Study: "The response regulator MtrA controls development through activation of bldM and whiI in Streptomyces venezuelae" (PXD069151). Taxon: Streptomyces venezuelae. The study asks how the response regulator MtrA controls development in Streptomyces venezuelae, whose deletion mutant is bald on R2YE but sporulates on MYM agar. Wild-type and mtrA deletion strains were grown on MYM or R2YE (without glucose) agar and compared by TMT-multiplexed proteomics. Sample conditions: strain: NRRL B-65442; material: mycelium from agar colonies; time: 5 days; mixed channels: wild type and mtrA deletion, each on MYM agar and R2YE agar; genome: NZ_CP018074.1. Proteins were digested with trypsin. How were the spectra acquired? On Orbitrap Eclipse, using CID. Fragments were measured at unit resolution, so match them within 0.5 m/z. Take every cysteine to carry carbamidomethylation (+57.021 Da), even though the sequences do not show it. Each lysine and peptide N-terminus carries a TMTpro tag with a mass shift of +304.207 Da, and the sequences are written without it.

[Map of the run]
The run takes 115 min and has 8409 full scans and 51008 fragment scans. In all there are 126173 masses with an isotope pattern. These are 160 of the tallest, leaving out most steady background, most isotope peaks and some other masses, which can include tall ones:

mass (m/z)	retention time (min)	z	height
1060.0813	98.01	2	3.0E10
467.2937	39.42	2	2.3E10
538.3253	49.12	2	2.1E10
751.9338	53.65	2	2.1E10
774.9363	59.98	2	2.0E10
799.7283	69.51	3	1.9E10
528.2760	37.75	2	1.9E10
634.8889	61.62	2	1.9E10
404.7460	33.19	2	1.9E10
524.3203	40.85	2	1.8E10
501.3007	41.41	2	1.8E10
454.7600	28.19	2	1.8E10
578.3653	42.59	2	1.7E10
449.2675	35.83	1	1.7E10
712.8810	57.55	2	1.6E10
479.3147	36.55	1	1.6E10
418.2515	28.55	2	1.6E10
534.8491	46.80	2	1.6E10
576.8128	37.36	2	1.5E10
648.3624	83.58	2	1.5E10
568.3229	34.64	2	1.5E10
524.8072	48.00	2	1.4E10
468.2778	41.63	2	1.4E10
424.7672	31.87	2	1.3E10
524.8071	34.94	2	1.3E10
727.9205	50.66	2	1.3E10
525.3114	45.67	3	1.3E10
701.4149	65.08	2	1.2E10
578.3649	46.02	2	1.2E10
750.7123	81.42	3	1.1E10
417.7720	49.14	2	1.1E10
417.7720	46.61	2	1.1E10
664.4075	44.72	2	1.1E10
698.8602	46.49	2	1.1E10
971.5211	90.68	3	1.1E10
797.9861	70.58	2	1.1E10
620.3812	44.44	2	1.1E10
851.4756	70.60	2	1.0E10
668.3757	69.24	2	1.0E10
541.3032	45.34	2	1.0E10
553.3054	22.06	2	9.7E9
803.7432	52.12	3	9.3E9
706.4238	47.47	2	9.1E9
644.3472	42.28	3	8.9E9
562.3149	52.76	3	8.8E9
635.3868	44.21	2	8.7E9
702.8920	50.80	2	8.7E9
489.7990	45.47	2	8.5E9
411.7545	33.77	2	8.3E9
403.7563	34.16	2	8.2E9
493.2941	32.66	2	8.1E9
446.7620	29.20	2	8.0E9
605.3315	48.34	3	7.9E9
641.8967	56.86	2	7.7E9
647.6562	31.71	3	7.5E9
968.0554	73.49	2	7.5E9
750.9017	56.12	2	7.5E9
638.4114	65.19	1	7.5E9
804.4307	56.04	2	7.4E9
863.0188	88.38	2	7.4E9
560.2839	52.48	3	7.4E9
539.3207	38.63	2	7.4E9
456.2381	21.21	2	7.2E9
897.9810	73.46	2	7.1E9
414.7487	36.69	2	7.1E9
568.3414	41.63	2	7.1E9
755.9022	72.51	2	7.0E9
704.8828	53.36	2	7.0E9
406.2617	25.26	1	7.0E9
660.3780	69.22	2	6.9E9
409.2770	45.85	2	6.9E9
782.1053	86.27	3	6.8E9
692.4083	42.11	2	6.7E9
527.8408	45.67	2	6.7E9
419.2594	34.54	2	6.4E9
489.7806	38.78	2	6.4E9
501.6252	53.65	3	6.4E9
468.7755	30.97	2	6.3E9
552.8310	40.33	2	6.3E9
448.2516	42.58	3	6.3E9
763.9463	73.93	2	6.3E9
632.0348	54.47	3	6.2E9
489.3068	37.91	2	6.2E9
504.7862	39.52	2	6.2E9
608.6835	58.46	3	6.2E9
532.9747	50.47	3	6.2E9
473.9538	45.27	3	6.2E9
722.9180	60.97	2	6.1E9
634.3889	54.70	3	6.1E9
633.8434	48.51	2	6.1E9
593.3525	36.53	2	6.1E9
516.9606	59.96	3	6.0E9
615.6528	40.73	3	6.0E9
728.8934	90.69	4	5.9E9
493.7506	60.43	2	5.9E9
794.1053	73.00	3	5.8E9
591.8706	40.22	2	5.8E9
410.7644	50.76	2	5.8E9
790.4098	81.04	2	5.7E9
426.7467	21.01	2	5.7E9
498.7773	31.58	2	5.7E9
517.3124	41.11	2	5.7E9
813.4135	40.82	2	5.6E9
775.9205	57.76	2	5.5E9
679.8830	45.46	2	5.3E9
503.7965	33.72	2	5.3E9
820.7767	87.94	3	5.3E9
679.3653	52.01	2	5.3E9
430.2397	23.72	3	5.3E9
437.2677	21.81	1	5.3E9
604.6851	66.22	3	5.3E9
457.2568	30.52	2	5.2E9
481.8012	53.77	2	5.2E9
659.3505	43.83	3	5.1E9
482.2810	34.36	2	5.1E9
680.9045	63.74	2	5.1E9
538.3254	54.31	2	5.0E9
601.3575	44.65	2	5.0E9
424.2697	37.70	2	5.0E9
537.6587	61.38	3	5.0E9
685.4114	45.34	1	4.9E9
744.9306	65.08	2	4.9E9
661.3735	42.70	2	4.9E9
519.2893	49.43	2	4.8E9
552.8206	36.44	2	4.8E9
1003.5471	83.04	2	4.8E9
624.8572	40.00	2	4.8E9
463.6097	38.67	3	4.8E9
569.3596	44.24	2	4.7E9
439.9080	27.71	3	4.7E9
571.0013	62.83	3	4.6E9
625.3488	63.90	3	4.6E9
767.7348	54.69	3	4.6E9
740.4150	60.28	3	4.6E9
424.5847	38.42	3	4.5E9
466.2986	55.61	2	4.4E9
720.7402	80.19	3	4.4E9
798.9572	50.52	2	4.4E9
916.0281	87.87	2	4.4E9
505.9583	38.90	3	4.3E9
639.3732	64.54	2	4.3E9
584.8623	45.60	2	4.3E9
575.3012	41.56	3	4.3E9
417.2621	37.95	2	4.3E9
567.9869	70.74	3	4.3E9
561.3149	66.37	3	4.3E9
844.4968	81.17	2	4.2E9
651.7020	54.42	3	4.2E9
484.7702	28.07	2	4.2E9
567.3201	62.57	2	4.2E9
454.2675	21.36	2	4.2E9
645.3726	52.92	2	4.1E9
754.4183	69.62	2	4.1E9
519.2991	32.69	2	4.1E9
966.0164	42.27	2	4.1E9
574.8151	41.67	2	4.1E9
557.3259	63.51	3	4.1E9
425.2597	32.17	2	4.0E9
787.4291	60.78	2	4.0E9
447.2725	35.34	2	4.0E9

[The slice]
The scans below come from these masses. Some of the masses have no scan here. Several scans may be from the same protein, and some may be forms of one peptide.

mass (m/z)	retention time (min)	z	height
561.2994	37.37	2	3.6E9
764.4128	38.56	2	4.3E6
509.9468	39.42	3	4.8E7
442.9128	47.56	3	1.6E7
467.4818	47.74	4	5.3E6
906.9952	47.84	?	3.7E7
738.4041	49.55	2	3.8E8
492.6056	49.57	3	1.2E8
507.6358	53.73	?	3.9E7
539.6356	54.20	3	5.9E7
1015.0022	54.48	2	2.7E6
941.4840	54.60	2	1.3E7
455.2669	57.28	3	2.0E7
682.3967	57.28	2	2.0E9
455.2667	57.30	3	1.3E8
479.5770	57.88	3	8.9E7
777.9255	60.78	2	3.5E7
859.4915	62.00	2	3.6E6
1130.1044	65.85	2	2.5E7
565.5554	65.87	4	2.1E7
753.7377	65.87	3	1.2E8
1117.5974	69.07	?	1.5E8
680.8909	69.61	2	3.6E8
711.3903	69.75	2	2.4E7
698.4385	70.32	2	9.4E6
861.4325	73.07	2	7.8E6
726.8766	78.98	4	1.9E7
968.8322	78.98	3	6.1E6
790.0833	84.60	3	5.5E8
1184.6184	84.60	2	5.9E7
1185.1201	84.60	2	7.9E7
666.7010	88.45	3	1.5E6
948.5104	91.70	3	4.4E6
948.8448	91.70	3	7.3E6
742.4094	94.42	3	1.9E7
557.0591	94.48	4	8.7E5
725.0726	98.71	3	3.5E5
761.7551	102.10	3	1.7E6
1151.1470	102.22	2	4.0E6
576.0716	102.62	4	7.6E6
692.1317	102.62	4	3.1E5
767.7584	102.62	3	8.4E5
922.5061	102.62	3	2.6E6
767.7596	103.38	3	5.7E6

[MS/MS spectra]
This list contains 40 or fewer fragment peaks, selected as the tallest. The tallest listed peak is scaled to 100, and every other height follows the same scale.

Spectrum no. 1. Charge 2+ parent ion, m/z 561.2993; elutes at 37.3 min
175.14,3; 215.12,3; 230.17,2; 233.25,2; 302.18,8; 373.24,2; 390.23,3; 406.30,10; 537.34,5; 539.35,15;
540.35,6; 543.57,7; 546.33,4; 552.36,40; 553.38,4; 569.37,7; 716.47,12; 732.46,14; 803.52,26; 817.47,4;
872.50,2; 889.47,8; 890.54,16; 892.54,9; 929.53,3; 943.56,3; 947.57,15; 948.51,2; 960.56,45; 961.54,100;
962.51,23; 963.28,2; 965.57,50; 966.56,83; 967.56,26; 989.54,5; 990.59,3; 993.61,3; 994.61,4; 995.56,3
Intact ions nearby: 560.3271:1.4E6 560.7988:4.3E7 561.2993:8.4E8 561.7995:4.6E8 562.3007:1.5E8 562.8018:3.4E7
Ions assigned: 175.14 y1; 390.23 y4; 716.47 y6; 406.30 b1; 569.37 b2; 732.46 b3; 803.52 b4; 890.54 b5; 947.57 b6; 215.12 y2-NH3; 302.18 y3-NH3; 373.24 y4-NH3; 872.50 b5-H2O; 929.53 b6-H2O; 552.36 p-H2O^2+; 948.51 b6 iso1
Sequences that fit:
1. TYYASGR (confident)

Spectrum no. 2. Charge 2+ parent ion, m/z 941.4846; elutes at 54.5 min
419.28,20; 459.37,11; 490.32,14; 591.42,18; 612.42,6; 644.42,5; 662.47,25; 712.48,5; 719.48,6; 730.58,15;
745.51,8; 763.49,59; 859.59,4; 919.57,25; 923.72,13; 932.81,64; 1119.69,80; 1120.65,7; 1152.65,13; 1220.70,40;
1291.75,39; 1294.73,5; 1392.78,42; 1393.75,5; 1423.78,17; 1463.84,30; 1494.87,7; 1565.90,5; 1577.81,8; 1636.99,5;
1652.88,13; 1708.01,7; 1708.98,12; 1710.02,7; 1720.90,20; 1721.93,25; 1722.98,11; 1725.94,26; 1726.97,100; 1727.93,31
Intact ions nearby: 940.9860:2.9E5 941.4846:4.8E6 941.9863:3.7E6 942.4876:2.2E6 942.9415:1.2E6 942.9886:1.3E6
Ions assigned: 459.37 y5; 730.58 y8; 859.59 y9; 1119.69 y11; 1220.70 y12; 1291.75 y13; 1392.78 y14; 1463.84 y15; 419.28 b1; 490.32 b2; 591.42 b3; 662.47 b4; 763.49 b5; 1152.65 b8; 1294.73 b10; 1423.78 b11; 1494.87 b12; 1565.90 b13; 1636.99 b14; 1708.01 b15; 712.48 y8-H2O; 644.42 b4-H2O; 745.51 b5-H2O; 932.81 p-H2O^2+; 1120.65 y11 iso1; 1393.75 y14 iso1
Sequences that fit:
1. NATATPYEAAEAAAAR (confident)

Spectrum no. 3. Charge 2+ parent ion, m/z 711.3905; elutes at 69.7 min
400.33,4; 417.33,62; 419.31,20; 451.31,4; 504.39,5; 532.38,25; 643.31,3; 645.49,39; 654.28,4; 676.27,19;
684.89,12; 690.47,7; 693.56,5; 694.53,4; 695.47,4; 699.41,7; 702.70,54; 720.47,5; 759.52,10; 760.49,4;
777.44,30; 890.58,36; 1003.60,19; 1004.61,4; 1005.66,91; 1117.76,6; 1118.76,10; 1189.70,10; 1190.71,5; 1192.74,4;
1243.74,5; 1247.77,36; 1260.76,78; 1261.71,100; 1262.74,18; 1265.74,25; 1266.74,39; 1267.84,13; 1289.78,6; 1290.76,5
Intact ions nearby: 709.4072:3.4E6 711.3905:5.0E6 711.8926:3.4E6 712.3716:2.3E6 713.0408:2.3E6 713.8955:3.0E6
Ions assigned: 417.33 y3; 720.47 y6; 777.44 y7; 1003.60 y9; 419.31 b1; 645.49 b3; 759.52 b5; 1005.66 b7; 1118.76 b8; 1247.77 b9; 400.33 y3-NH3; 504.39 a2; 532.38 y4 or b2; 890.58 y8 or b6; 702.70 p-H2O^2+; 1004.61 y9 iso1
Sequences that fit:
1. NIIGGMDLER (confident)

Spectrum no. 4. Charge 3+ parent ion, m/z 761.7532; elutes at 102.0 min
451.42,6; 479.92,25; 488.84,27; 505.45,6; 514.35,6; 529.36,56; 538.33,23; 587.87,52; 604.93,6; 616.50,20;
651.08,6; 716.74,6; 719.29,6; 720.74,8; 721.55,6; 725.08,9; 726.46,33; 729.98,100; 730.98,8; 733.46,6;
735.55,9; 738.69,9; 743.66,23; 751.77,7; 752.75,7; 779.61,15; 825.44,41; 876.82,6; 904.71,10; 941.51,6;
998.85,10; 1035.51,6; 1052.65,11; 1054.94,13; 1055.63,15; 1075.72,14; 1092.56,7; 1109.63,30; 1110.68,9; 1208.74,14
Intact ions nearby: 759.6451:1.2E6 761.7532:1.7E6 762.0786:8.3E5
Ions assigned: 514.35 y4; 726.46 y6; 825.44 y7; 1052.65 y9; 1109.63 y10; 1208.74 y11; 604.93 y11^2+; 488.84 b7^2+; 1075.72 b8; 587.87 b9^2+; 616.50 b10^2+; 729.98 b12^2+; 779.61 b13^2+; 998.85 b17^2+; 1110.68 y10 iso1
Sequences that fit:
1. AGETVITVVGNLVD[Dehydrated]DPELR (doubtful)
2. AGETVITVVGNLVDD[Dehydrated]PELR (doubtful)
Positional isomers that this scan does not fully resolve.

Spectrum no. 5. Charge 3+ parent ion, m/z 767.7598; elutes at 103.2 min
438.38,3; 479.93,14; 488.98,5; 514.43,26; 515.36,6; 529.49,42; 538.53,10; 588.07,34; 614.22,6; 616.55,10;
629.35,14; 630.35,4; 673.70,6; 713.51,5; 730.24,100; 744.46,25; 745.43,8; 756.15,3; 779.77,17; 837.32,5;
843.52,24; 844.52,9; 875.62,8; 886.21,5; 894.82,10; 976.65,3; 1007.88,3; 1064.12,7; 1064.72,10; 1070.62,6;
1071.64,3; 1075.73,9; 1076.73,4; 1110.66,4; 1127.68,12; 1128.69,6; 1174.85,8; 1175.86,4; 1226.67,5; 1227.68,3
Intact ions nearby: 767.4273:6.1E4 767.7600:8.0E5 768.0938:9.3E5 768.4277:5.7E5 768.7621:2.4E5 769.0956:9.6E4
Ions assigned: 514.43 y4; 629.35 y5; 744.46 y6; 843.52 y7; 1070.62 y9; 1127.68 y10; 1226.67 y11; 875.62 b6; 976.65 b7; 1075.73 b8; 538.53 b8^2+; 1174.85 b9; 588.07 b9^2+; 616.55 b10^2+; 673.70 b11^2+; 730.24 b12^2+; 779.77 b13^2+; 837.32 b14^2+; 894.82 b15^2+; 1064.12 b18^2+; 1110.66 y10-NH3; 515.36 y4 iso1; 630.35 y5 iso1; 745.43 y6 iso1; 844.52 y7 iso1; 1071.64 y9 iso1; 1076.73 b8 iso1; 1128.69 y10 iso1; 1175.86 b9 iso1; 1227.68 y11 iso1
Sequences that fit:
1. AGETVITVVGNLVDDPELR (confident)

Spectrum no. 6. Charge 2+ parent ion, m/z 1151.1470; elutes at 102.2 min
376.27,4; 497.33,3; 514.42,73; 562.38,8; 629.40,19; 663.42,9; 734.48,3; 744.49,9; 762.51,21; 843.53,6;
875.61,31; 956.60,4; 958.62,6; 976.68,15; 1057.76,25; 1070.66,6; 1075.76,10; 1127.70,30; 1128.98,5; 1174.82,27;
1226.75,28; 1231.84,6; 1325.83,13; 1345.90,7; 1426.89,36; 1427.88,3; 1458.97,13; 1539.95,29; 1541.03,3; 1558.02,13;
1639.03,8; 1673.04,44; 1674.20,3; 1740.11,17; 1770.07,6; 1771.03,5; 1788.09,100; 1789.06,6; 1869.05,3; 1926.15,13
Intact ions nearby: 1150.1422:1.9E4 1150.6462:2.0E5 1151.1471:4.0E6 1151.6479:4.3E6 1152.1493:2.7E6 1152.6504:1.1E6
The same neutral mass as scan 5, at another charge. Shared peaks include that scan's b8, b9, y4, y5, y7, y9, y10 and y11.
Ions assigned: 514.42 y4; 629.40 y5; 843.53 y7; 956.60 y8; 1070.66 y9; 1127.70 y10; 1226.75 y11; 1325.83 y12; 1426.89 y13; 1539.95 y14; 1639.03 y15; 1740.11 y16; 1869.05 y17; 1926.15 y18; 376.27 b1; 562.38 b3; 762.51 b5; 875.61 b6; 976.68 b7; 1075.76 b8; 1174.82 b9; 1231.84 b10; 1345.90 b11; 1458.97 b12; 1558.02 b13; 1673.04 b14; 1788.09 b15; 497.33 y4-NH3; 958.62 b7-H2O; 1057.76 b8-H2O; 1770.07 b15-H2O; 734.48 a5; 663.42 b4 or y12^2+; 744.49 y6 or b5-H2O; 1427.88 y13 iso1; 1674.20 b14 iso1; 1789.06 b15 iso1
Sequences that fit:
1. AGETVITVVGNLVDDPELR (fairly confident)

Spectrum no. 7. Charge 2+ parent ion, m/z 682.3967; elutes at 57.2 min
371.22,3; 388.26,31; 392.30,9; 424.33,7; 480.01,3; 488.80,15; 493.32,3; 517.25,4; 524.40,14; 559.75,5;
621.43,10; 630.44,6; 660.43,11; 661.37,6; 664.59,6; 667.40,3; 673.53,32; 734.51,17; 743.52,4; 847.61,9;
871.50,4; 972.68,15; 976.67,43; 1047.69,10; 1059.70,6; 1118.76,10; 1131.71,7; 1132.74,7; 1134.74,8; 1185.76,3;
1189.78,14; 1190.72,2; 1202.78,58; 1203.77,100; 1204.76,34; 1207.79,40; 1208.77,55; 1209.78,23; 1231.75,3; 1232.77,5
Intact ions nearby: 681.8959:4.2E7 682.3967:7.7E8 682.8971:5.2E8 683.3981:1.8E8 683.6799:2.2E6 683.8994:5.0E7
Ions assigned: 388.26 y4; 517.25 y5; 630.44 y6; 743.52 y7; 871.50 y8; 972.68 y9; 392.30 b1; 493.32 b2; 621.43 b3; 734.51 b4; 847.61 b5; 976.67 b6; 1047.69 b7; 1118.76 b8; 1189.78 b9; 371.22 y4-NH3; 673.53 p-H2O^2+; 1190.72 b9 iso1
Sequences that fit:
1. STQILEAAAR (confident)

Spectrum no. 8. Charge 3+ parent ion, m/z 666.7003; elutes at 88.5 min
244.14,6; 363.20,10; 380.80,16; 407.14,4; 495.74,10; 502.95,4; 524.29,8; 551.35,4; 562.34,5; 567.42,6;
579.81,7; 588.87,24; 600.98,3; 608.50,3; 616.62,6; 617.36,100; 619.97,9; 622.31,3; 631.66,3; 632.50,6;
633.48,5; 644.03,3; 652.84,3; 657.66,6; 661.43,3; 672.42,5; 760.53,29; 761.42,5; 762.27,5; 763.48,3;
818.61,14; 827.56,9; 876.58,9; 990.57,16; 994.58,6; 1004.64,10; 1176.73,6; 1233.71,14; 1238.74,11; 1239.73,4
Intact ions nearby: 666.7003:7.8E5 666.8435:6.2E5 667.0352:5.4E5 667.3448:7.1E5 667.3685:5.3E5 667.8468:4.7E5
Ions assigned: 363.20 y3; 672.42 y6; 994.58 y9; 1238.74 y11; 562.34 b2; 661.43 b3; 760.53 b4; 380.80 b4^2+; 1004.64 b6; 551.35 b7^2+; 818.61 b12^2+; 244.14 y2-H2O; 761.42 b4 iso1; 1239.73 y11 iso1
Sequences that fit:
1. EQVVPFPPQPVITQD (fairly confident)

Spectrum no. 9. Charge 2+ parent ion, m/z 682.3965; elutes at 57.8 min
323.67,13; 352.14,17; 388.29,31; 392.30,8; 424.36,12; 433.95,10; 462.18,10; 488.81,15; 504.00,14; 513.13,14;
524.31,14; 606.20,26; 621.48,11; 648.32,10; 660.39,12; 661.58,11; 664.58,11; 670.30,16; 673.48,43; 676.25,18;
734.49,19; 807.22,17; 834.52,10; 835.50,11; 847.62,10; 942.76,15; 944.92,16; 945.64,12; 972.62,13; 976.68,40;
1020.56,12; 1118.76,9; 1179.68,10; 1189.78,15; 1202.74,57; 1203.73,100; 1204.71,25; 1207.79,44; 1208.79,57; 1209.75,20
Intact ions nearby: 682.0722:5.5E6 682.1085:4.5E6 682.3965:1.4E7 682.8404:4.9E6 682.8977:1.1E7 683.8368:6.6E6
The same precursor as scan 7. The peaks in common include scan 7's b3, b4, b5, b6, b8, b9, y4 and y9.
Ions assigned: 388.29 y4; 972.62 y9; 392.30 b1; 621.48 b3; 734.49 b4; 847.62 b5; 976.68 b6; 1118.76 b8; 1189.78 b9; 673.48 p-H2O^2+
Sequences that fit:
1. STQILEAAAR (confident)

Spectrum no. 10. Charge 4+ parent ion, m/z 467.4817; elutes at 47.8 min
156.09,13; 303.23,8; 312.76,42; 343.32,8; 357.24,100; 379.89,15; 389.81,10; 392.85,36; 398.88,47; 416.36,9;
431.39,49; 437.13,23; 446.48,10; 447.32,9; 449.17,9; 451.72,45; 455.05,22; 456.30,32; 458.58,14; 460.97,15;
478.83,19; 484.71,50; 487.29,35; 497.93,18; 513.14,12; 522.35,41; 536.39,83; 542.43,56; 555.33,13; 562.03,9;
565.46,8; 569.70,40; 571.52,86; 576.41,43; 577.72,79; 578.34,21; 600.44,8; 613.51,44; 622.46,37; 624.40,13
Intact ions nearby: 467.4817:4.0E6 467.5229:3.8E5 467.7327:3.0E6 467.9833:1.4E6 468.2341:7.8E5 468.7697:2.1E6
Ions assigned: 156.09 y1; 303.23 y2; 416.36 y3; 487.29 y4; 624.40 y5; 398.88 y7^2+; 456.30 y8^2+; 343.32 y9^3+; 542.43 y10^2+; 577.72 y11^2+; 431.39 y12^3+; 576.41 b3; 357.24 b4^2+; 392.85 b5^2+; 478.83 b7^2+; 536.39 b8^2+; 622.46 b10^2+; 484.71 b12^3+; 389.81 y7-H2O^2+; 571.52 b14^3+ or b9^2+
Sequences that fit:
1. AAEHAGDDATHAIFH (confident)

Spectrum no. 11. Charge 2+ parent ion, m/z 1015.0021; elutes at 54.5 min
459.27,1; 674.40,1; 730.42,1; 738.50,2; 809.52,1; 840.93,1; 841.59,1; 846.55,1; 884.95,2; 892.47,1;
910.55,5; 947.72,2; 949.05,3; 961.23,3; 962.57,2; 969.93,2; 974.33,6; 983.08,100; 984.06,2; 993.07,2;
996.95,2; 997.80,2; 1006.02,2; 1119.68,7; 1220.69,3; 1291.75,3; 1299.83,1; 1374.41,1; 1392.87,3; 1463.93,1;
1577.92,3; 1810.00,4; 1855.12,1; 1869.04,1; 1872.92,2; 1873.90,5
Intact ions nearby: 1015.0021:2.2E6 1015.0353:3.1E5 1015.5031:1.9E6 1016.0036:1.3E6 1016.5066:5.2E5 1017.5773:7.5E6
Against scan 2, the neutral mass is about 147.04 Da heavier. Shared peaks include that scan's y11, y12, y13 and y14. Moved by the same mass: scan 2's b3 to 738.50 (b4 here), b4 to 809.52 (b5 here), b5 to 910.55 (b6 here).
Ions assigned: 1119.68 y11; 1220.69 y12; 1291.75 y13; 1392.87 y14; 1577.92 y16; 738.50 b4; 809.52 b5; 910.55 b6; 1006.02 p-H2O^2+
Sequences that fit:
1. M[Oxidation]NATATPYEAAEAAAAR (confident)

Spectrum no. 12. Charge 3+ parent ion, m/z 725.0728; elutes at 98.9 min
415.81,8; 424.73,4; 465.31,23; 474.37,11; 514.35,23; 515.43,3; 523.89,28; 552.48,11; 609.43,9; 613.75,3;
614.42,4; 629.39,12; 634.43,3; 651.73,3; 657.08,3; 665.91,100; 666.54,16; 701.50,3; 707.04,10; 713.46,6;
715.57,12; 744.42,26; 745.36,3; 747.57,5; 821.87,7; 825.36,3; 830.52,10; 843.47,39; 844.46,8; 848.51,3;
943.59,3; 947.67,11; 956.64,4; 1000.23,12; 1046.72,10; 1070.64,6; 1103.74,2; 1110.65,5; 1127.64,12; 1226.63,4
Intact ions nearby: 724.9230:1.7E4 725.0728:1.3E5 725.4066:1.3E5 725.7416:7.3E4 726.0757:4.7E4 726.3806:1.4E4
Against scan 5, this peptide measures about 128.06 Da lighter. Recurring here: scan 5's y4, y5, y6, y7, y9, y10 and y11. Shifted by that mass, divided by the ion's charge: scan 5's b6 to 747.57 (b4 here), b7 to 848.51 (b5 here), b8 to 947.67 (b6 here), b8^2+ to 474.37 (b6^2+ here), b9 to 1046.72 (b7 here).
Ions assigned: 514.35 y4; 629.39 y5; 744.42 y6; 843.47 y7; 956.64 y8; 1070.64 y9; 1127.64 y10; 1226.63 y11; 613.75 y11^2+; 634.43 b3; 747.57 b4; 848.51 b5; 947.67 b6; 474.37 b6^2+; 1046.72 b7; 523.89 b7^2+; 1103.74 b8; 552.48 b8^2+; 609.43 b9^2+; 665.91 b10^2+; 715.57 b11^2+; 943.59 b15^2+; 1000.23 b16^2+; 1110.65 y10-NH3; 657.08 b10-H2O^2+; 830.52 b5-H2O or b13^2+; 515.43 y4 iso1; 745.36 y6 iso1; 844.46 y7 iso1
Sequences that fit:
1. ETVITVVGNLVDDPELR (confident)

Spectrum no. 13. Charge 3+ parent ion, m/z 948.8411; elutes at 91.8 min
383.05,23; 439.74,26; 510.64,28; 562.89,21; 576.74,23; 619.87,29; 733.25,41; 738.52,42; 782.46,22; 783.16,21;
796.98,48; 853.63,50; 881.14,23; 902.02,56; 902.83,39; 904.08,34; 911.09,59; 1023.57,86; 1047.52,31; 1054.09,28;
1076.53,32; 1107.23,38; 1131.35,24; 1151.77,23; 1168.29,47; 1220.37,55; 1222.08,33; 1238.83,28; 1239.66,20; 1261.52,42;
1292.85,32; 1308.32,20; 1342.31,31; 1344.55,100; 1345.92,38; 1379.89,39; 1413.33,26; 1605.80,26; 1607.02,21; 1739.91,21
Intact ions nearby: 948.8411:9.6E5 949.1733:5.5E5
Ions assigned: 738.52 y6; 1023.57 y8; 1379.89 y11; 1605.80 y13; 1151.77 b5; 576.74 b5^2+; 1238.83 b6; 619.87 b6^2+; 733.25 b8^2+; 796.98 b9^2+; 853.63 b10^2+; 911.09 b11^2+; 1239.66 b6 iso1
Sequences that fit:
1. DKGELSPEQIDWVIDAYTR at M+1 (fairly confident)

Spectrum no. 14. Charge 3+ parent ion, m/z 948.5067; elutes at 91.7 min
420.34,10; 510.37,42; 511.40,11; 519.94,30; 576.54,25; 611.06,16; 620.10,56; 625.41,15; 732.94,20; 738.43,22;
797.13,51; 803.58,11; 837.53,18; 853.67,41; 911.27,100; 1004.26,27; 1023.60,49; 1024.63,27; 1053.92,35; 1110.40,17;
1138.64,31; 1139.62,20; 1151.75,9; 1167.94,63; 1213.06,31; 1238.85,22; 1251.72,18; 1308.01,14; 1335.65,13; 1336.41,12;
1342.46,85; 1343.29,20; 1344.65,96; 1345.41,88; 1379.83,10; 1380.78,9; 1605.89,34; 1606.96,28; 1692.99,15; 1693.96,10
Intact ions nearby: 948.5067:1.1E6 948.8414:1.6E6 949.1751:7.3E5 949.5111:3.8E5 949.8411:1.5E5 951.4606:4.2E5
Ions assigned: 510.37 y4; 625.41 y5; 738.43 y6; 837.53 y7; 1023.60 y8; 1138.64 y9; 1251.72 y10; 1379.83 y11; 1605.89 y13; 803.58 y13^2+; 1692.99 y14; 1213.06 y18^2+; 420.34 b1; 519.94 b4^2+; 1151.75 b5; 576.54 b5^2+; 1238.85 b6; 620.10 b6^2+; 732.94 b8^2+; 797.13 b9^2+; 853.67 b10^2+; 911.27 b11^2+; 1004.26 b12^2+; 1053.92 b13^2+; 1110.40 b14^2+; 1167.94 b15^2+; 1335.65 b18^2+; 611.06 b6-H2O^2+; 511.40 y4 iso1; 1024.63 y8 iso1; 1139.62 y9 iso1; 1380.78 y11 iso1; 1606.96 y13 iso1; 1693.96 y14 iso1
Sequences that fit:
1. DKGELSPEQIDWVIDAYTR (confident)

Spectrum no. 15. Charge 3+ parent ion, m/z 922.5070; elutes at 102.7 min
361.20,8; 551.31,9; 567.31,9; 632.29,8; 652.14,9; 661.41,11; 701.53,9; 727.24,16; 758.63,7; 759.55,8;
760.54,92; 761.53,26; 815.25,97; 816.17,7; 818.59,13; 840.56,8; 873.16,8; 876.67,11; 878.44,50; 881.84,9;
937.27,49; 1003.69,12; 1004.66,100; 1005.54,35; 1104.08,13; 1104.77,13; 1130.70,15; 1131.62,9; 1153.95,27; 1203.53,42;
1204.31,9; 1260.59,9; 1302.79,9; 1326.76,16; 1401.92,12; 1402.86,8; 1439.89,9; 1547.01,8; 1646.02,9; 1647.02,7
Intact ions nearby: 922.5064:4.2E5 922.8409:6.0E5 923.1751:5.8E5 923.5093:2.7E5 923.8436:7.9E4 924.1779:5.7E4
Compared with scan 8, this peptide measures about 767.42 Da heavier. The peaks in common include scan 8's b3, b4, b6 and b12^2+. Moved by the same mass: that scan's y3 to 1130.70 (y10 here), y6 to 1439.89 (y13 here).
Ions assigned: 361.20 y3; 1130.70 y10; 1439.89 y13; 661.41 b3; 760.54 b4; 1004.66 b6; 1326.76 b9; 818.59 b12^2+; 1104.08 b17^2+; 1153.95 b18^2+; 1203.53 b19^2+; 1260.59 b20^2+; 840.56 b5-NH3; 761.53 b4 iso1; 1005.54 b6 iso1; 1131.62 y10 iso1
Sequences that fit:
1. EQVVPFPPQPVITQDNLVVNID (fairly confident)

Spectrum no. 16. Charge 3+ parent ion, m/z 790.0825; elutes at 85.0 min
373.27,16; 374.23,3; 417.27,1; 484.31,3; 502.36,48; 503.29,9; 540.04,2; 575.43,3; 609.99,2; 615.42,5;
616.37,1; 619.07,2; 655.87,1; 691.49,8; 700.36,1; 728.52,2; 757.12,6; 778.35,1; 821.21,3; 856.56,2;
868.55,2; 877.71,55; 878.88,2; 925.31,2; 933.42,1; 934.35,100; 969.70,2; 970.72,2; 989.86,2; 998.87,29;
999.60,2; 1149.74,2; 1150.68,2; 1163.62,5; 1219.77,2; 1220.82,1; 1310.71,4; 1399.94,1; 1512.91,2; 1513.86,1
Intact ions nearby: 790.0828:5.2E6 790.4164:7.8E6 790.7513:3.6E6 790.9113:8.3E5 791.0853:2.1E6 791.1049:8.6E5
Ions assigned: 373.27 y3; 502.36 y4; 615.42 y5; 728.52 y6; 856.56 y7; 969.70 y8; 1219.77 y10; 575.43 b9^2+; 1512.91 b12; 757.12 b12^2+; 821.21 b13^2+; 877.71 b14^2+; 934.35 b15^2+; 998.87 b16^2+; 484.31 y4-H2O; 609.99 b10-H2O^2+; 691.49 b11-H2O^2+; 868.55 b14-H2O^2+; 374.23 y3 iso1; 503.29 y4 iso1; 616.37 y5 iso1; 970.72 y8 iso1; 1220.82 y10 iso1; 1513.86 b12 iso1
Sequences that fit:
1. INETSDGGASYLQLLEPTR (fairly confident)

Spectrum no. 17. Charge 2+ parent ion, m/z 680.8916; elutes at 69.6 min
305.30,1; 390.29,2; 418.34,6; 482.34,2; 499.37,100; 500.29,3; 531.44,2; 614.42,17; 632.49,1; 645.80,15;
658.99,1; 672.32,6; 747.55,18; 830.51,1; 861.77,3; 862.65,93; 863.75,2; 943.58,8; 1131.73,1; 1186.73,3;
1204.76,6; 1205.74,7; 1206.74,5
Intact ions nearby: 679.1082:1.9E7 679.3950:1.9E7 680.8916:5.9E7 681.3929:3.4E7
Ions assigned: 499.37 y4; 614.42 y5; 830.51 y7; 943.58 y8; 418.34 b1; 531.44 b2; 632.49 b3; 747.55 b4; 862.65 b5; 1186.73 b8; 482.34 y4-NH3; 390.29 a1; 500.29 y4 iso1; 863.75 b5 iso1
Sequences that fit:
1. ILTDDPLNR (confident)

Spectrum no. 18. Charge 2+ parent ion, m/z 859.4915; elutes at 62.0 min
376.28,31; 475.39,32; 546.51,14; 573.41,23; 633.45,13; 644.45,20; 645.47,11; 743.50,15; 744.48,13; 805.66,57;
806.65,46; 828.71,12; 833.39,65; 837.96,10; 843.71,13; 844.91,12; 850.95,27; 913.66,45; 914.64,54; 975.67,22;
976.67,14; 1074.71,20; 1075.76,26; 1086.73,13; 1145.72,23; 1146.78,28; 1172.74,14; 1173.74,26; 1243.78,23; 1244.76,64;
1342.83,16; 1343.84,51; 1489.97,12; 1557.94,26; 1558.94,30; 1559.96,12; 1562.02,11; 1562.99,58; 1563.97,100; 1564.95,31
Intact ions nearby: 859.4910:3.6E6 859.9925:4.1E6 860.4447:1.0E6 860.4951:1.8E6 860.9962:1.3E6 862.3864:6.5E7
Ions assigned: 573.41 y5; 644.45 y6; 743.50 y7; 913.66 y9; 1172.74 y12; 1243.78 y13; 1342.83 y14; 376.28 b1; 475.39 b2; 546.51 b3; 633.45 b4; 805.66 b6; 975.67 b8; 1074.71 b9; 1145.72 b10; 976.67 b8 iso1
Sequences that fit:
1. AVASGDAVVAPSLTR (confident)

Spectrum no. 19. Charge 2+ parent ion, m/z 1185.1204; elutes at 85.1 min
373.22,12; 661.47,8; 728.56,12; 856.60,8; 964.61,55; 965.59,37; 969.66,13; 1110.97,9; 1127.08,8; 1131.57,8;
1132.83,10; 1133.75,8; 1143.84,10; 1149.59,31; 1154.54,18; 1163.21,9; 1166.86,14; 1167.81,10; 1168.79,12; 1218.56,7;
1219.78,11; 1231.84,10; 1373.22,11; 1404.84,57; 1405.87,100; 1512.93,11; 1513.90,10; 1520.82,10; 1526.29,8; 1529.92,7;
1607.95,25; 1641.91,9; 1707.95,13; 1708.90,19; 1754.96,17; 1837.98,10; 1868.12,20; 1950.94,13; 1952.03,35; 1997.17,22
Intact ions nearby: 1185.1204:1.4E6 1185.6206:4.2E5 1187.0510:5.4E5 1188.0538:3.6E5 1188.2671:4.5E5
Ions assigned: 373.22 y3; 728.56 y6; 856.60 y7; 969.66 y8; 1132.83 y9; 1219.78 y10; 1404.84 y13; 1707.95 y16; 1950.94 y18; 661.47 b3; 964.61 b6; 1149.59 b9; 1512.93 b12; 1131.57 b9-H2O; 1218.56 b10-H2O; 965.59 b6 iso1; 1133.75 y9 iso1; 1513.90 b12 iso1
Sequences that fit:
1. INETSDGGASYLQLLEPTR at M+1 (tentative)
2. INETSDGGASYLQ[Deamidated]LLEPTR (tentative)
The 1 Da shift has two readings: isotope or deamidation.

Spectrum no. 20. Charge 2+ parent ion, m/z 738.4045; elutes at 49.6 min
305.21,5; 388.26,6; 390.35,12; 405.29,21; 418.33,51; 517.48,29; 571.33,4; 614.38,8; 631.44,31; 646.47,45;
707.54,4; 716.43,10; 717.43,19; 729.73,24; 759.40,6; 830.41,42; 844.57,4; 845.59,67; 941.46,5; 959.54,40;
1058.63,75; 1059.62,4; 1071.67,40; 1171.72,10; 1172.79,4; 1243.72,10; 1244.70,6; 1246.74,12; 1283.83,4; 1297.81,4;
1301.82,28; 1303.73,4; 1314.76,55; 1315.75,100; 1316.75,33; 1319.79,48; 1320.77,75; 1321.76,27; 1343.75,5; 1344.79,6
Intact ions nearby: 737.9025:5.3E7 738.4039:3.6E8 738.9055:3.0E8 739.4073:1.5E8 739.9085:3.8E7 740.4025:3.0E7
Ions assigned: 405.29 y3; 631.44 y5; 759.40 y6; 830.41 y7; 959.54 y8; 1058.63 y9; 418.33 b1; 517.48 b2; 646.47 b3; 717.43 b4; 845.59 b5; 1071.67 b7; 1301.82 b9; 388.26 y3-NH3; 614.38 y5-NH3; 941.46 y8-H2O; 1283.83 b9-H2O; 390.35 a1; 729.73 p-H2O^2+; 1059.62 y9 iso1
Sequences that fit:
1. LVEAQPETER (confident)

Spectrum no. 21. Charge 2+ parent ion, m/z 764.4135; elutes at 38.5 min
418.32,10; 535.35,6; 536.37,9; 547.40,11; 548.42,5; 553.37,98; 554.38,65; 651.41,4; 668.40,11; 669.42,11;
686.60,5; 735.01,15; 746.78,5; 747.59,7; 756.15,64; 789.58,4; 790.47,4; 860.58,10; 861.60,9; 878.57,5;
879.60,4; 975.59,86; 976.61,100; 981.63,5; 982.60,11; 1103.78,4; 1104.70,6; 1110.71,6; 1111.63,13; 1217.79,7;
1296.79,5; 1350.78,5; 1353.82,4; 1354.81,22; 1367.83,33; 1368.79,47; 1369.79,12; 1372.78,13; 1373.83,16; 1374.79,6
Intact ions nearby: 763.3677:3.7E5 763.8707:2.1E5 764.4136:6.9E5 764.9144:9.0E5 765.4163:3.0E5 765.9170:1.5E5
Ions assigned: 553.37 y4; 668.40 y5; 981.63 y8; 1110.71 y9; 418.32 b1; 547.40 b2; 789.58 b4; 860.58 b5; 975.59 b6; 1103.78 b7; 1353.82 b9; 535.35 y4-H2O; 536.37 y4-NH3; 651.41 y5-NH3; 548.42 b2 iso1
Sequences that fit:
1. LENQADQIHR (confident)

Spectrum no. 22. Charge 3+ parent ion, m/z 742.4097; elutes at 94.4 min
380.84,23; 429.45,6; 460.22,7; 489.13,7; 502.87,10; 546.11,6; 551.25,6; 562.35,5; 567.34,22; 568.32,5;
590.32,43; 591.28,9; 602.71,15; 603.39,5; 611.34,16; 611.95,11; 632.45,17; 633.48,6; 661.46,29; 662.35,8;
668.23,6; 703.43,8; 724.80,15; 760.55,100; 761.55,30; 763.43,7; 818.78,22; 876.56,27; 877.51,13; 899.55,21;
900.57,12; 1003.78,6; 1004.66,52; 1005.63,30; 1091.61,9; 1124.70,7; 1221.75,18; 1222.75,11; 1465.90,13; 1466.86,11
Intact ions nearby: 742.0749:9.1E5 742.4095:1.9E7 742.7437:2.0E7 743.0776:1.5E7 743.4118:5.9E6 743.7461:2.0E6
Compared with scan 8, this peptide measures about 227.13 Da heavier. The peaks in common include that scan's b2, b3, b4, b4^2+, b6 and b12^2+. Moved by the same mass: that scan's y3 to 590.32 (y5 here), y6 to 899.55 (y8 here), y9 to 1221.75 (y11 here), y11 to 1465.90 (y13 here).
Ions assigned: 590.32 y5; 703.43 y6; 899.55 y8; 1124.70 y10; 1221.75 y11; 1465.90 y13; 562.35 b2; 661.46 b3; 760.55 b4; 380.84 b4^2+; 429.45 b5^2+; 1004.66 b6; 502.87 b6^2+; 818.78 b12^2+; 591.28 y5 iso1; 662.35 b3 iso1; 761.55 b4 iso1; 900.57 y8 iso1; 1005.63 b6 iso1; 1222.75 y11 iso1; 1466.86 y13 iso1
Sequences that fit:
1. EQVVPFPPQPVITQDNL (confident)

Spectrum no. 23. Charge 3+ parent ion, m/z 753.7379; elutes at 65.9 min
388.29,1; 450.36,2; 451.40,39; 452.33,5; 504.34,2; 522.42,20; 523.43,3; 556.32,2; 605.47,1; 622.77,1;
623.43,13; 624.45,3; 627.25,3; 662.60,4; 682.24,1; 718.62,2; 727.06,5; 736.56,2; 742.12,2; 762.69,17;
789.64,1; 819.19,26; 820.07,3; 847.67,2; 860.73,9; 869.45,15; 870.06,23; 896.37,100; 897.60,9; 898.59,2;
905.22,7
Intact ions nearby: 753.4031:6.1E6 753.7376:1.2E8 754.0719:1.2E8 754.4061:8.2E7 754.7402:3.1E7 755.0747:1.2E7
Ions assigned: 451.40 y1; 522.42 y2; 623.43 y3; 736.56 y4; 662.60 b10^2+; 727.06 b11^2+; 762.69 b12^2+; 819.19 b13^2+; 905.22 b15^2+; 860.73 b14-H2O^2+; 896.37 b15-H2O^2+; 452.33 y1 iso1; 523.43 y2 iso1
Sequences that fit:
1. AEATGYPEEAEALTAK (fairly confident)

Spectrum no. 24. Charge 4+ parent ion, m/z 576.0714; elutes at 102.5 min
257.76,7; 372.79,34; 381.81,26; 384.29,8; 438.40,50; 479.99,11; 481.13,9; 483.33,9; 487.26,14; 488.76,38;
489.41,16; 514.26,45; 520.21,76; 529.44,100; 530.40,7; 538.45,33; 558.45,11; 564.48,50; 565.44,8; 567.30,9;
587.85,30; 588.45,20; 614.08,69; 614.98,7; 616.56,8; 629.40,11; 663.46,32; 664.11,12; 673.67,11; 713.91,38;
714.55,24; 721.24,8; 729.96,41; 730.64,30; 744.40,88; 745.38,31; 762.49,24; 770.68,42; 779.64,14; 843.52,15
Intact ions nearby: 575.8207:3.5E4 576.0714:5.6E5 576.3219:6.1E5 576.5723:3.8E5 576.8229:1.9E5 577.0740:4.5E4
Same neutral mass as scan 5, at another charge. Recurring here: scan 5's b10^2+, b11^2+, b12^2+, b13^2+, y4, y5, y6 and y7.
Ions assigned: 514.26 y4; 257.76 y4^2+; 629.40 y5; 744.40 y6; 843.52 y7; 564.48 y10^2+; 614.08 y11^2+; 713.91 y13^2+; 770.68 y14^2+; 762.49 b5; 587.85 b9^2+; 616.56 b10^2+; 673.67 b11^2+; 729.96 b12^2+; 779.64 b13^2+; 721.24 b12-H2O^2+; 663.46 b4 or y12^2+; 745.38 y6 iso1
Sequences that fit:
1. AGETVITVVGNLVDDPELR (confident)

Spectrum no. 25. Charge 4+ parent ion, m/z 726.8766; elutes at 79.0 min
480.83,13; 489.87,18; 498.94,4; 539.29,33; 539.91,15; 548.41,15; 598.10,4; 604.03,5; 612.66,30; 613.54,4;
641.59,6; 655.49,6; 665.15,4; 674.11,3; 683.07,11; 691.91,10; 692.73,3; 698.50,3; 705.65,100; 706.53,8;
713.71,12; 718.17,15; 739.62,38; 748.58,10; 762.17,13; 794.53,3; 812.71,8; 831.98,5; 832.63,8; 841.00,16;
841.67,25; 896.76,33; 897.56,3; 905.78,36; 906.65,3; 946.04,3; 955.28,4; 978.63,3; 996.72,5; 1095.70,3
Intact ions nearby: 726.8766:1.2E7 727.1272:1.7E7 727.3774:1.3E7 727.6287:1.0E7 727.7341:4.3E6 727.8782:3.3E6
Ions assigned: 612.66 y11^2+; 705.65 y12^2+; 762.17 y13^2+; 812.71 y14^2+; 841.00 y15^2+; 905.78 y16^2+; 955.28 y17^2+; 794.53 b4; 996.72 b6; 1095.70 b7; 548.41 b7^2+; 748.58 b11^2+; 896.76 y16-H2O^2+; 978.63 b6-H2O; 739.62 b11-H2O^2+; 841.67 y7 or b12^2+
Sequences that fit:
1. ICSETTVEGTIWPVDANLRPEGR (fairly confident)

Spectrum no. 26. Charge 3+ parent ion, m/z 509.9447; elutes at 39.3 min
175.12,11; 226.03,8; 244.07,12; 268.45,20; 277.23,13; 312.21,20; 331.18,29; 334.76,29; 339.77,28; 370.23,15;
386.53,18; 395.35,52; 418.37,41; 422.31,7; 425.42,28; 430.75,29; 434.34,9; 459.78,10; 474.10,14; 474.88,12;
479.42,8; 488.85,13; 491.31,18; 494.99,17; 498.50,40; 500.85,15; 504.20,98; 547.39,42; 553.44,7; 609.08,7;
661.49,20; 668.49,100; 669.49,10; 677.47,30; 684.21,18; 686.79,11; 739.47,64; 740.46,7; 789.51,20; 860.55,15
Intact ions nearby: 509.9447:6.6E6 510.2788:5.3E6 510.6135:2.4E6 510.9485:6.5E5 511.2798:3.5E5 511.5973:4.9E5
The same neutral mass as scan 21, at another charge. The peaks in common include scan 21's b1, b2, b4, b5, y4 and y5.
Ions assigned: 175.12 y1; 312.21 y2; 425.42 y3; 553.44 y4; 277.23 y4^2+; 668.49 y5; 334.76 y5^2+; 739.47 y6; 370.23 y6^2+; 434.34 y7^2+; 491.31 y8^2+; 418.37 b1; 547.39 b2; 661.49 b3; 789.51 b4; 395.35 b4^2+; 860.55 b5; 430.75 b5^2+; 609.08 b8^2+; 677.47 b9^2+; 479.42 b6-H2O^2+; 504.20 p-H2O^3+; 669.49 y5 iso1; 740.46 y6 iso1
Sequences that fit:
1. LENQADQIHR (confident)

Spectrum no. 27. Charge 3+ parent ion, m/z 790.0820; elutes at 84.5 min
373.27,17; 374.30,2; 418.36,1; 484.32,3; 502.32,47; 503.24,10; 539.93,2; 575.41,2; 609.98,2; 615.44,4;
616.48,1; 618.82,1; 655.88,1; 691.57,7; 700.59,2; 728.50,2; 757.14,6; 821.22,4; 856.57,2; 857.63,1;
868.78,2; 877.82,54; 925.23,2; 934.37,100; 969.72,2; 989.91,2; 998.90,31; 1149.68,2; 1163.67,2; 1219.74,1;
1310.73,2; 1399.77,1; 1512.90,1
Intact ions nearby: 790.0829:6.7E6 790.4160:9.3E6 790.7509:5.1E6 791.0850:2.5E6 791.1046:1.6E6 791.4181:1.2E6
The same precursor as scan 16. Shared peaks include that scan's b16^2+, y3, y4, y5, y6, y7, y8 and y10.
Ions assigned: 373.27 y3; 502.32 y4; 615.44 y5; 728.50 y6; 856.57 y7; 969.72 y8; 1219.74 y10; 418.36 b1; 1149.68 b9; 575.41 b9^2+; 1399.77 b11; 1512.90 b12; 757.14 b12^2+; 821.22 b13^2+; 877.82 b14^2+; 934.37 b15^2+; 998.90 b16^2+; 484.32 y4-H2O; 691.57 b11-H2O^2+; 868.78 b14-H2O^2+; 925.23 b15-H2O^2+; 374.30 y3 iso1; 503.24 y4 iso1; 616.48 y5 iso1; 857.63 y7 iso1
Sequences that fit:
1. INETSDGGASYLQLLEPTR (fairly confident)

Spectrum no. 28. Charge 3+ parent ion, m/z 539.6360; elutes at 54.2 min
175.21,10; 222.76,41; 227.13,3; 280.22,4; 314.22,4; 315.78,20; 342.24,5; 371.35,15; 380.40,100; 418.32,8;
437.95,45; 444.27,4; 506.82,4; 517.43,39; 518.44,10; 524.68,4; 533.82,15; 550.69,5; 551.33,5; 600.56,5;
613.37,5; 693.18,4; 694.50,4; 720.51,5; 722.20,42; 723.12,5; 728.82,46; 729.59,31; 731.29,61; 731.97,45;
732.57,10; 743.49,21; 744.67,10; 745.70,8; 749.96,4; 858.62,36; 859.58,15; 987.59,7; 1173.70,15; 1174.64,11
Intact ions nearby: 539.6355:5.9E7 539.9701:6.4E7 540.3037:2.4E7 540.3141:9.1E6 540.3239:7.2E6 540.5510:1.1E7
Ions assigned: 175.21 y1; 444.27 y3; 222.76 y3^2+; 280.22 y4^2+; 315.78 y5^2+; 380.40 y6^2+; 437.95 y7^2+; 550.69 y9^2+; 600.56 y10^2+; 418.32 b1; 517.43 b2; 743.49 b4; 858.62 b5; 987.59 b6; 1173.70 b8; 722.20 b10^2+; 314.22 y2-NH3; 613.37 y5-NH3; 371.35 y6-H2O^2+; 533.82 p-H2O^3+; 518.44 b2 iso1; 744.67 b4 iso1; 859.58 b5 iso1; 1174.64 b8 iso1
Sequences that fit:
1. LVPEDEADLRR (confident)

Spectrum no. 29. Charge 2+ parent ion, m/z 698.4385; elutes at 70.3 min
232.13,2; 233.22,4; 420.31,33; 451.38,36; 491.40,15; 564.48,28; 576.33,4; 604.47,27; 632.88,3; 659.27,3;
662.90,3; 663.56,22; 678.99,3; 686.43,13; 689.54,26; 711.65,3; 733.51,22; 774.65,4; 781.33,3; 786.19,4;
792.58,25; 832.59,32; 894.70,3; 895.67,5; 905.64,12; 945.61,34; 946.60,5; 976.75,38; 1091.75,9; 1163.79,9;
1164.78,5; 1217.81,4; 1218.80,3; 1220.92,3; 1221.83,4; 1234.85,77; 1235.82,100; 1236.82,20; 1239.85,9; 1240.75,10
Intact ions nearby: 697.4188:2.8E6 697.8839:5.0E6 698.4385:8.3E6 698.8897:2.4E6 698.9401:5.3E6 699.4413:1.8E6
Ions assigned: 451.38 y1; 564.48 y2; 663.56 y3; 792.58 y4; 905.64 y5; 976.75 y6; 420.31 b1; 491.40 b2; 604.47 b3; 733.51 b4; 832.59 b5; 945.61 b6; 774.65 y4-H2O; 576.33 a3; 689.54 p-H2O^2+; 946.60 b6 iso1
Sequences that fit:
1. DAIEVLK (confident)

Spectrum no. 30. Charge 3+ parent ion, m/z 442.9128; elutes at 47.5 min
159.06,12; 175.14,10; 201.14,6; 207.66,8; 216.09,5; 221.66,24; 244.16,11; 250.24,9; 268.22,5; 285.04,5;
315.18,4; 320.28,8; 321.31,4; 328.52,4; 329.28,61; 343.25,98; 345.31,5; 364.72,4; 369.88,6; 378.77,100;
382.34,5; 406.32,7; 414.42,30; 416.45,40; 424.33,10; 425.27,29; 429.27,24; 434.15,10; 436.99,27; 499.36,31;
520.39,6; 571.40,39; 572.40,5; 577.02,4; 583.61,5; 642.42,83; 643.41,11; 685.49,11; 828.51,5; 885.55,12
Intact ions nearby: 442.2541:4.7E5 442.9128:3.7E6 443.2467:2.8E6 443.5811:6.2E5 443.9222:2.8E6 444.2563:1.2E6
Ions assigned: 175.14 y1; 345.31 y3; 571.40 y5; 642.42 y6; 828.51 y7; 499.36 b2; 250.24 b2^2+; 685.49 b3; 343.25 b3^2+; 378.77 b4^2+; 520.39 b7^2+; 577.02 b8^2+; 425.27 y4-NH3; 369.88 b4-H2O^2+; 414.42 a1; 221.66 b1^2+ or y4^2+; 885.55 y8 or b5; 436.99 p-H2O^3+; 159.06 imm. W; 572.40 y5 iso1; 643.41 y6 iso1
Sequences that fit:
1. HGWAEPGLR (confident)

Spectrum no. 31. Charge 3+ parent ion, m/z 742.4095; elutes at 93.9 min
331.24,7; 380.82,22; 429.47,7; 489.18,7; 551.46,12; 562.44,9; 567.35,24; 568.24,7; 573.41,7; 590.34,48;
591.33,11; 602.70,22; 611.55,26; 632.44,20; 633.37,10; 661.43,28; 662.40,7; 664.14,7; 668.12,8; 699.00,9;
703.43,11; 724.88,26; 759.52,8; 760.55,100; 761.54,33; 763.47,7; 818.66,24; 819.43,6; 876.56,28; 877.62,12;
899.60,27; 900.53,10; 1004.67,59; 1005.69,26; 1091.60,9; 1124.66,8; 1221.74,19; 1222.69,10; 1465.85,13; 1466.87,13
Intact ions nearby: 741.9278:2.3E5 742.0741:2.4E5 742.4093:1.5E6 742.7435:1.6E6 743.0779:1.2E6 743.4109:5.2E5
The same precursor as scan 22. The peaks in common include that scan's b6, b12^2+, y5, y6, y8, y10, y11 and y13.
Ions assigned: 489.18 y4; 590.34 y5; 703.43 y6; 899.60 y8; 1124.66 y10; 1221.74 y11; 1465.85 y13; 562.44 b2; 661.43 b3; 331.24 b3^2+; 760.55 b4; 380.82 b4^2+; 429.47 b5^2+; 1004.67 b6; 551.46 b7^2+; 664.14 b9^2+; 818.66 b12^2+; 573.41 y5-NH3; 591.33 y5 iso1; 662.40 b3 iso1; 761.54 b4 iso1; 900.53 y8 iso1; 1005.69 b6 iso1; 1222.69 y11 iso1; 1466.87 y13 iso1
Sequences that fit:
1. EQVVPFPPQPVITQDNL (confident)

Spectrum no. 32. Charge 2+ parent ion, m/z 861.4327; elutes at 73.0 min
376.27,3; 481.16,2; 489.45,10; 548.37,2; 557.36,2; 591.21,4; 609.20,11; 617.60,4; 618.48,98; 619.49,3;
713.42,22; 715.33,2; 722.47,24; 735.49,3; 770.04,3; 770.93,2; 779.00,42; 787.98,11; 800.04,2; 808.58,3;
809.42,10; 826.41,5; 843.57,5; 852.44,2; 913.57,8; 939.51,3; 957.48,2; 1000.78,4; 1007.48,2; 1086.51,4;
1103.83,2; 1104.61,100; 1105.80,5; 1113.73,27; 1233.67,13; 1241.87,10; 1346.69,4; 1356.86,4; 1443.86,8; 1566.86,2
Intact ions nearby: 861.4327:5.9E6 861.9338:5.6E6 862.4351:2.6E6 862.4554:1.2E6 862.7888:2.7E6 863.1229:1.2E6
Ions assigned: 481.16 y4; 609.20 y5; 722.47 y6; 809.42 y7; 1007.48 y9; 1104.61 y10; 1233.67 y11; 1346.69 y12; 376.27 b1; 489.45 b2; 618.48 b3; 913.57 b6; 1000.78 b7; 1113.73 b8; 1241.87 b9; 1356.86 b10; 1443.86 b11; 1086.51 y10-H2O; 852.44 p-H2O^2+; 619.49 b3 iso1; 1105.80 y10 iso1
Sequences that fit:
1. AIEPPTSIQDSME (confident)

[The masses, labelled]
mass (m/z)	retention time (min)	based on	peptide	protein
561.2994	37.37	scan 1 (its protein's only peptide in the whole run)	TYYASGR	GntR family transcriptional regulator (A0A5P2BJE6) (rests on one peptide)
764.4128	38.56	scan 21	LENQADQIHR	DUF47 domain-containing protein (A0A5P2ARP7)
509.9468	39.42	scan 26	LENQADQIHR	DUF47 domain-containing protein (A0A5P2ARP7)
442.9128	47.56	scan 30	HGWAEPGLR	glnE
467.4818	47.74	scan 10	AAEHAGDDATHAIFH	DUF47 domain-containing protein (A0A5P2ARP7)
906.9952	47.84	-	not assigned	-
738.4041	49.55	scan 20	LVEAQPETER	glnE
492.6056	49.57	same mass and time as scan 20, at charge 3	LVEAQPETER	glnE
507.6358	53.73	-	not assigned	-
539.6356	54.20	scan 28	LVPEDEADLRR	glnE
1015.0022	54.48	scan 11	M[Oxidation]NATATPYEAAEAAAAR	Purine nucleoside phosphorylase (A0A5P2APT3)
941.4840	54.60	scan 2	NATATPYEAAEAAAAR	Purine nucleoside phosphorylase (A0A5P2APT3)
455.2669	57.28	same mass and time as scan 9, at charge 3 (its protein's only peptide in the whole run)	STQILEAAAR	TetR family transcriptional regulator (A0A5P2D9H0) (rests on one peptide)
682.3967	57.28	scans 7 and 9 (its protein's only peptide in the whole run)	STQILEAAAR	TetR family transcriptional regulator (A0A5P2D9H0) (rests on one peptide)
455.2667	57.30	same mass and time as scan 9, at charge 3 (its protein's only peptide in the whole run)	STQILEAAAR	TetR family transcriptional regulator (A0A5P2D9H0) (rests on one peptide)
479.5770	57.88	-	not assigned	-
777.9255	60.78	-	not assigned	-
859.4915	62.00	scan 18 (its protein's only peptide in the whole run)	AVASGDAVVAPSLTR	DNA-binding response regulator (A0A5P2BDL6) (rests on one peptide)
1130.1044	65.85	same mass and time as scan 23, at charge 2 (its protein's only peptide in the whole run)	AEATGYPEEAEALTAK	Aromatic acid decarboxylase (A0A5P2BX29) (rests on one peptide)
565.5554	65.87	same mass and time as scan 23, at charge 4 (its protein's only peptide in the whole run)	AEATGYPEEAEALTAK	Aromatic acid decarboxylase (A0A5P2BX29) (rests on one peptide)
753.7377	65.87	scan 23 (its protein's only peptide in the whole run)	AEATGYPEEAEALTAK	Aromatic acid decarboxylase (A0A5P2BX29) (rests on one peptide)
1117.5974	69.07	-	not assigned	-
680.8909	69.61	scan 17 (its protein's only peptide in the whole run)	ILTDDPLNR	APHP domain-containing protein (A0A5P2AIE0) (rests on one peptide)
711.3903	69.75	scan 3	NIIGGMDLER	Band 7 domain-containing protein (A0A5P2DHL9)
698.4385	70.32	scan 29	DAIEVLK	DUF47 domain-containing protein (A0A5P2ARP7)
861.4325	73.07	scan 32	AIEPPTSIQDSME	Band 7 domain-containing protein (A0A5P2DHL9)
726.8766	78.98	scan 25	ICSETTVEGTIWPVDANLRPEGR	glnE
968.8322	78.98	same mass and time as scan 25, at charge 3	ICSETTVEGTIWPVDANLRPEGR	glnE
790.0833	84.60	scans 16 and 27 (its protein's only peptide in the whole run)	INETSDGGASYLQLLEPTR	mce (rests on one peptide)
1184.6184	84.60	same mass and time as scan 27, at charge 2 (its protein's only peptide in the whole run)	INETSDGGASYLQLLEPTR	mce (rests on one peptide)
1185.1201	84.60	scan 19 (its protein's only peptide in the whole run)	INETSDGGASYLQLLEPTR at M+1 (uncertain)	mce (rests on one peptide)
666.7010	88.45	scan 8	EQVVPFPPQPVITQD	Band 7 domain-containing protein (A0A5P2DHL9)
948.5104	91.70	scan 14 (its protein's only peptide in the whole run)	DKGELSPEQIDWVIDAYTR	Thymidine phosphorylase (A0A5P2APJ8) (rests on one peptide)
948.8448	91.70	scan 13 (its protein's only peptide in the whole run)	DKGELSPEQIDWVIDAYTR at M+1	Thymidine phosphorylase (A0A5P2APJ8) (rests on one peptide)
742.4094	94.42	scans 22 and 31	EQVVPFPPQPVITQDNL	Band 7 domain-containing protein (A0A5P2DHL9)
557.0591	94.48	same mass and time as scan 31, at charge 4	EQVVPFPPQPVITQDNL	Band 7 domain-containing protein (A0A5P2DHL9)
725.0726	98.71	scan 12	ETVITVVGNLVDDPELR	Single-stranded DNA-binding protein (A0A5P2BCL4)
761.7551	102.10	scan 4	AGETVITVVGNLVD[Dehydrated]DPELR (only a guess)	Single-stranded DNA-binding protein (A0A5P2BCL4), if the peptide is right
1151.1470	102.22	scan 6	AGETVITVVGNLVDDPELR	Single-stranded DNA-binding protein (A0A5P2BCL4)
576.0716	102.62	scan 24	AGETVITVVGNLVDDPELR	Single-stranded DNA-binding protein (A0A5P2BCL4)
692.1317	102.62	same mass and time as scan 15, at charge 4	EQVVPFPPQPVITQDNLVVNID	Band 7 domain-containing protein (A0A5P2DHL9)
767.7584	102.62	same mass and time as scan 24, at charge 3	AGETVITVVGNLVDDPELR	Single-stranded DNA-binding protein (A0A5P2BCL4)
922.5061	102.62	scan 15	EQVVPFPPQPVITQDNLVVNID	Band 7 domain-containing protein (A0A5P2DHL9)
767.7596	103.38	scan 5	AGETVITVVGNLVDDPELR	Single-stranded DNA-binding protein (A0A5P2BCL4)

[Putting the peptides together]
- Scans 2 and 11: 2 peptides of Purine nucleoside phosphorylase (DEJ46_14590, A0A5P2APT3). These scans cover residues 1-17 of its 267 residues.
- Scans 3, 8, 15, 22, 31 and 32: 5 peptides of Band 7 domain-containing protein (DEJ51_07145, A0A5P2DHL9). These scans cover residues 66-87, 121-130 and 164-176 of its 328 residues.
- Scans 5, 6, 12 and 24: 2 peptides of Single-stranded DNA-binding protein (DEJ47_18960, A0A5P2BCL4). These scans cover residues 2-20 of its 198 residues. Scan 4 may belong here too.
- Scans 10, 21, 26 and 29: 3 peptides of DUF47 domain-containing protein (DEJ46_18420, A0A5P2ARP7). These scans cover residues 50-64, 149-158 and 170-176 of its 206 residues.
- Scans 20, 25, 28 and 30: 4 peptides of Bifunctional glutamine synthetase adenylyltransferase/adenylyl-removing enzyme (glnE, A0A5P2AXT5). These scans cover residues 63-72, 248-270, 432-442 and 891-899 of its 995 residues.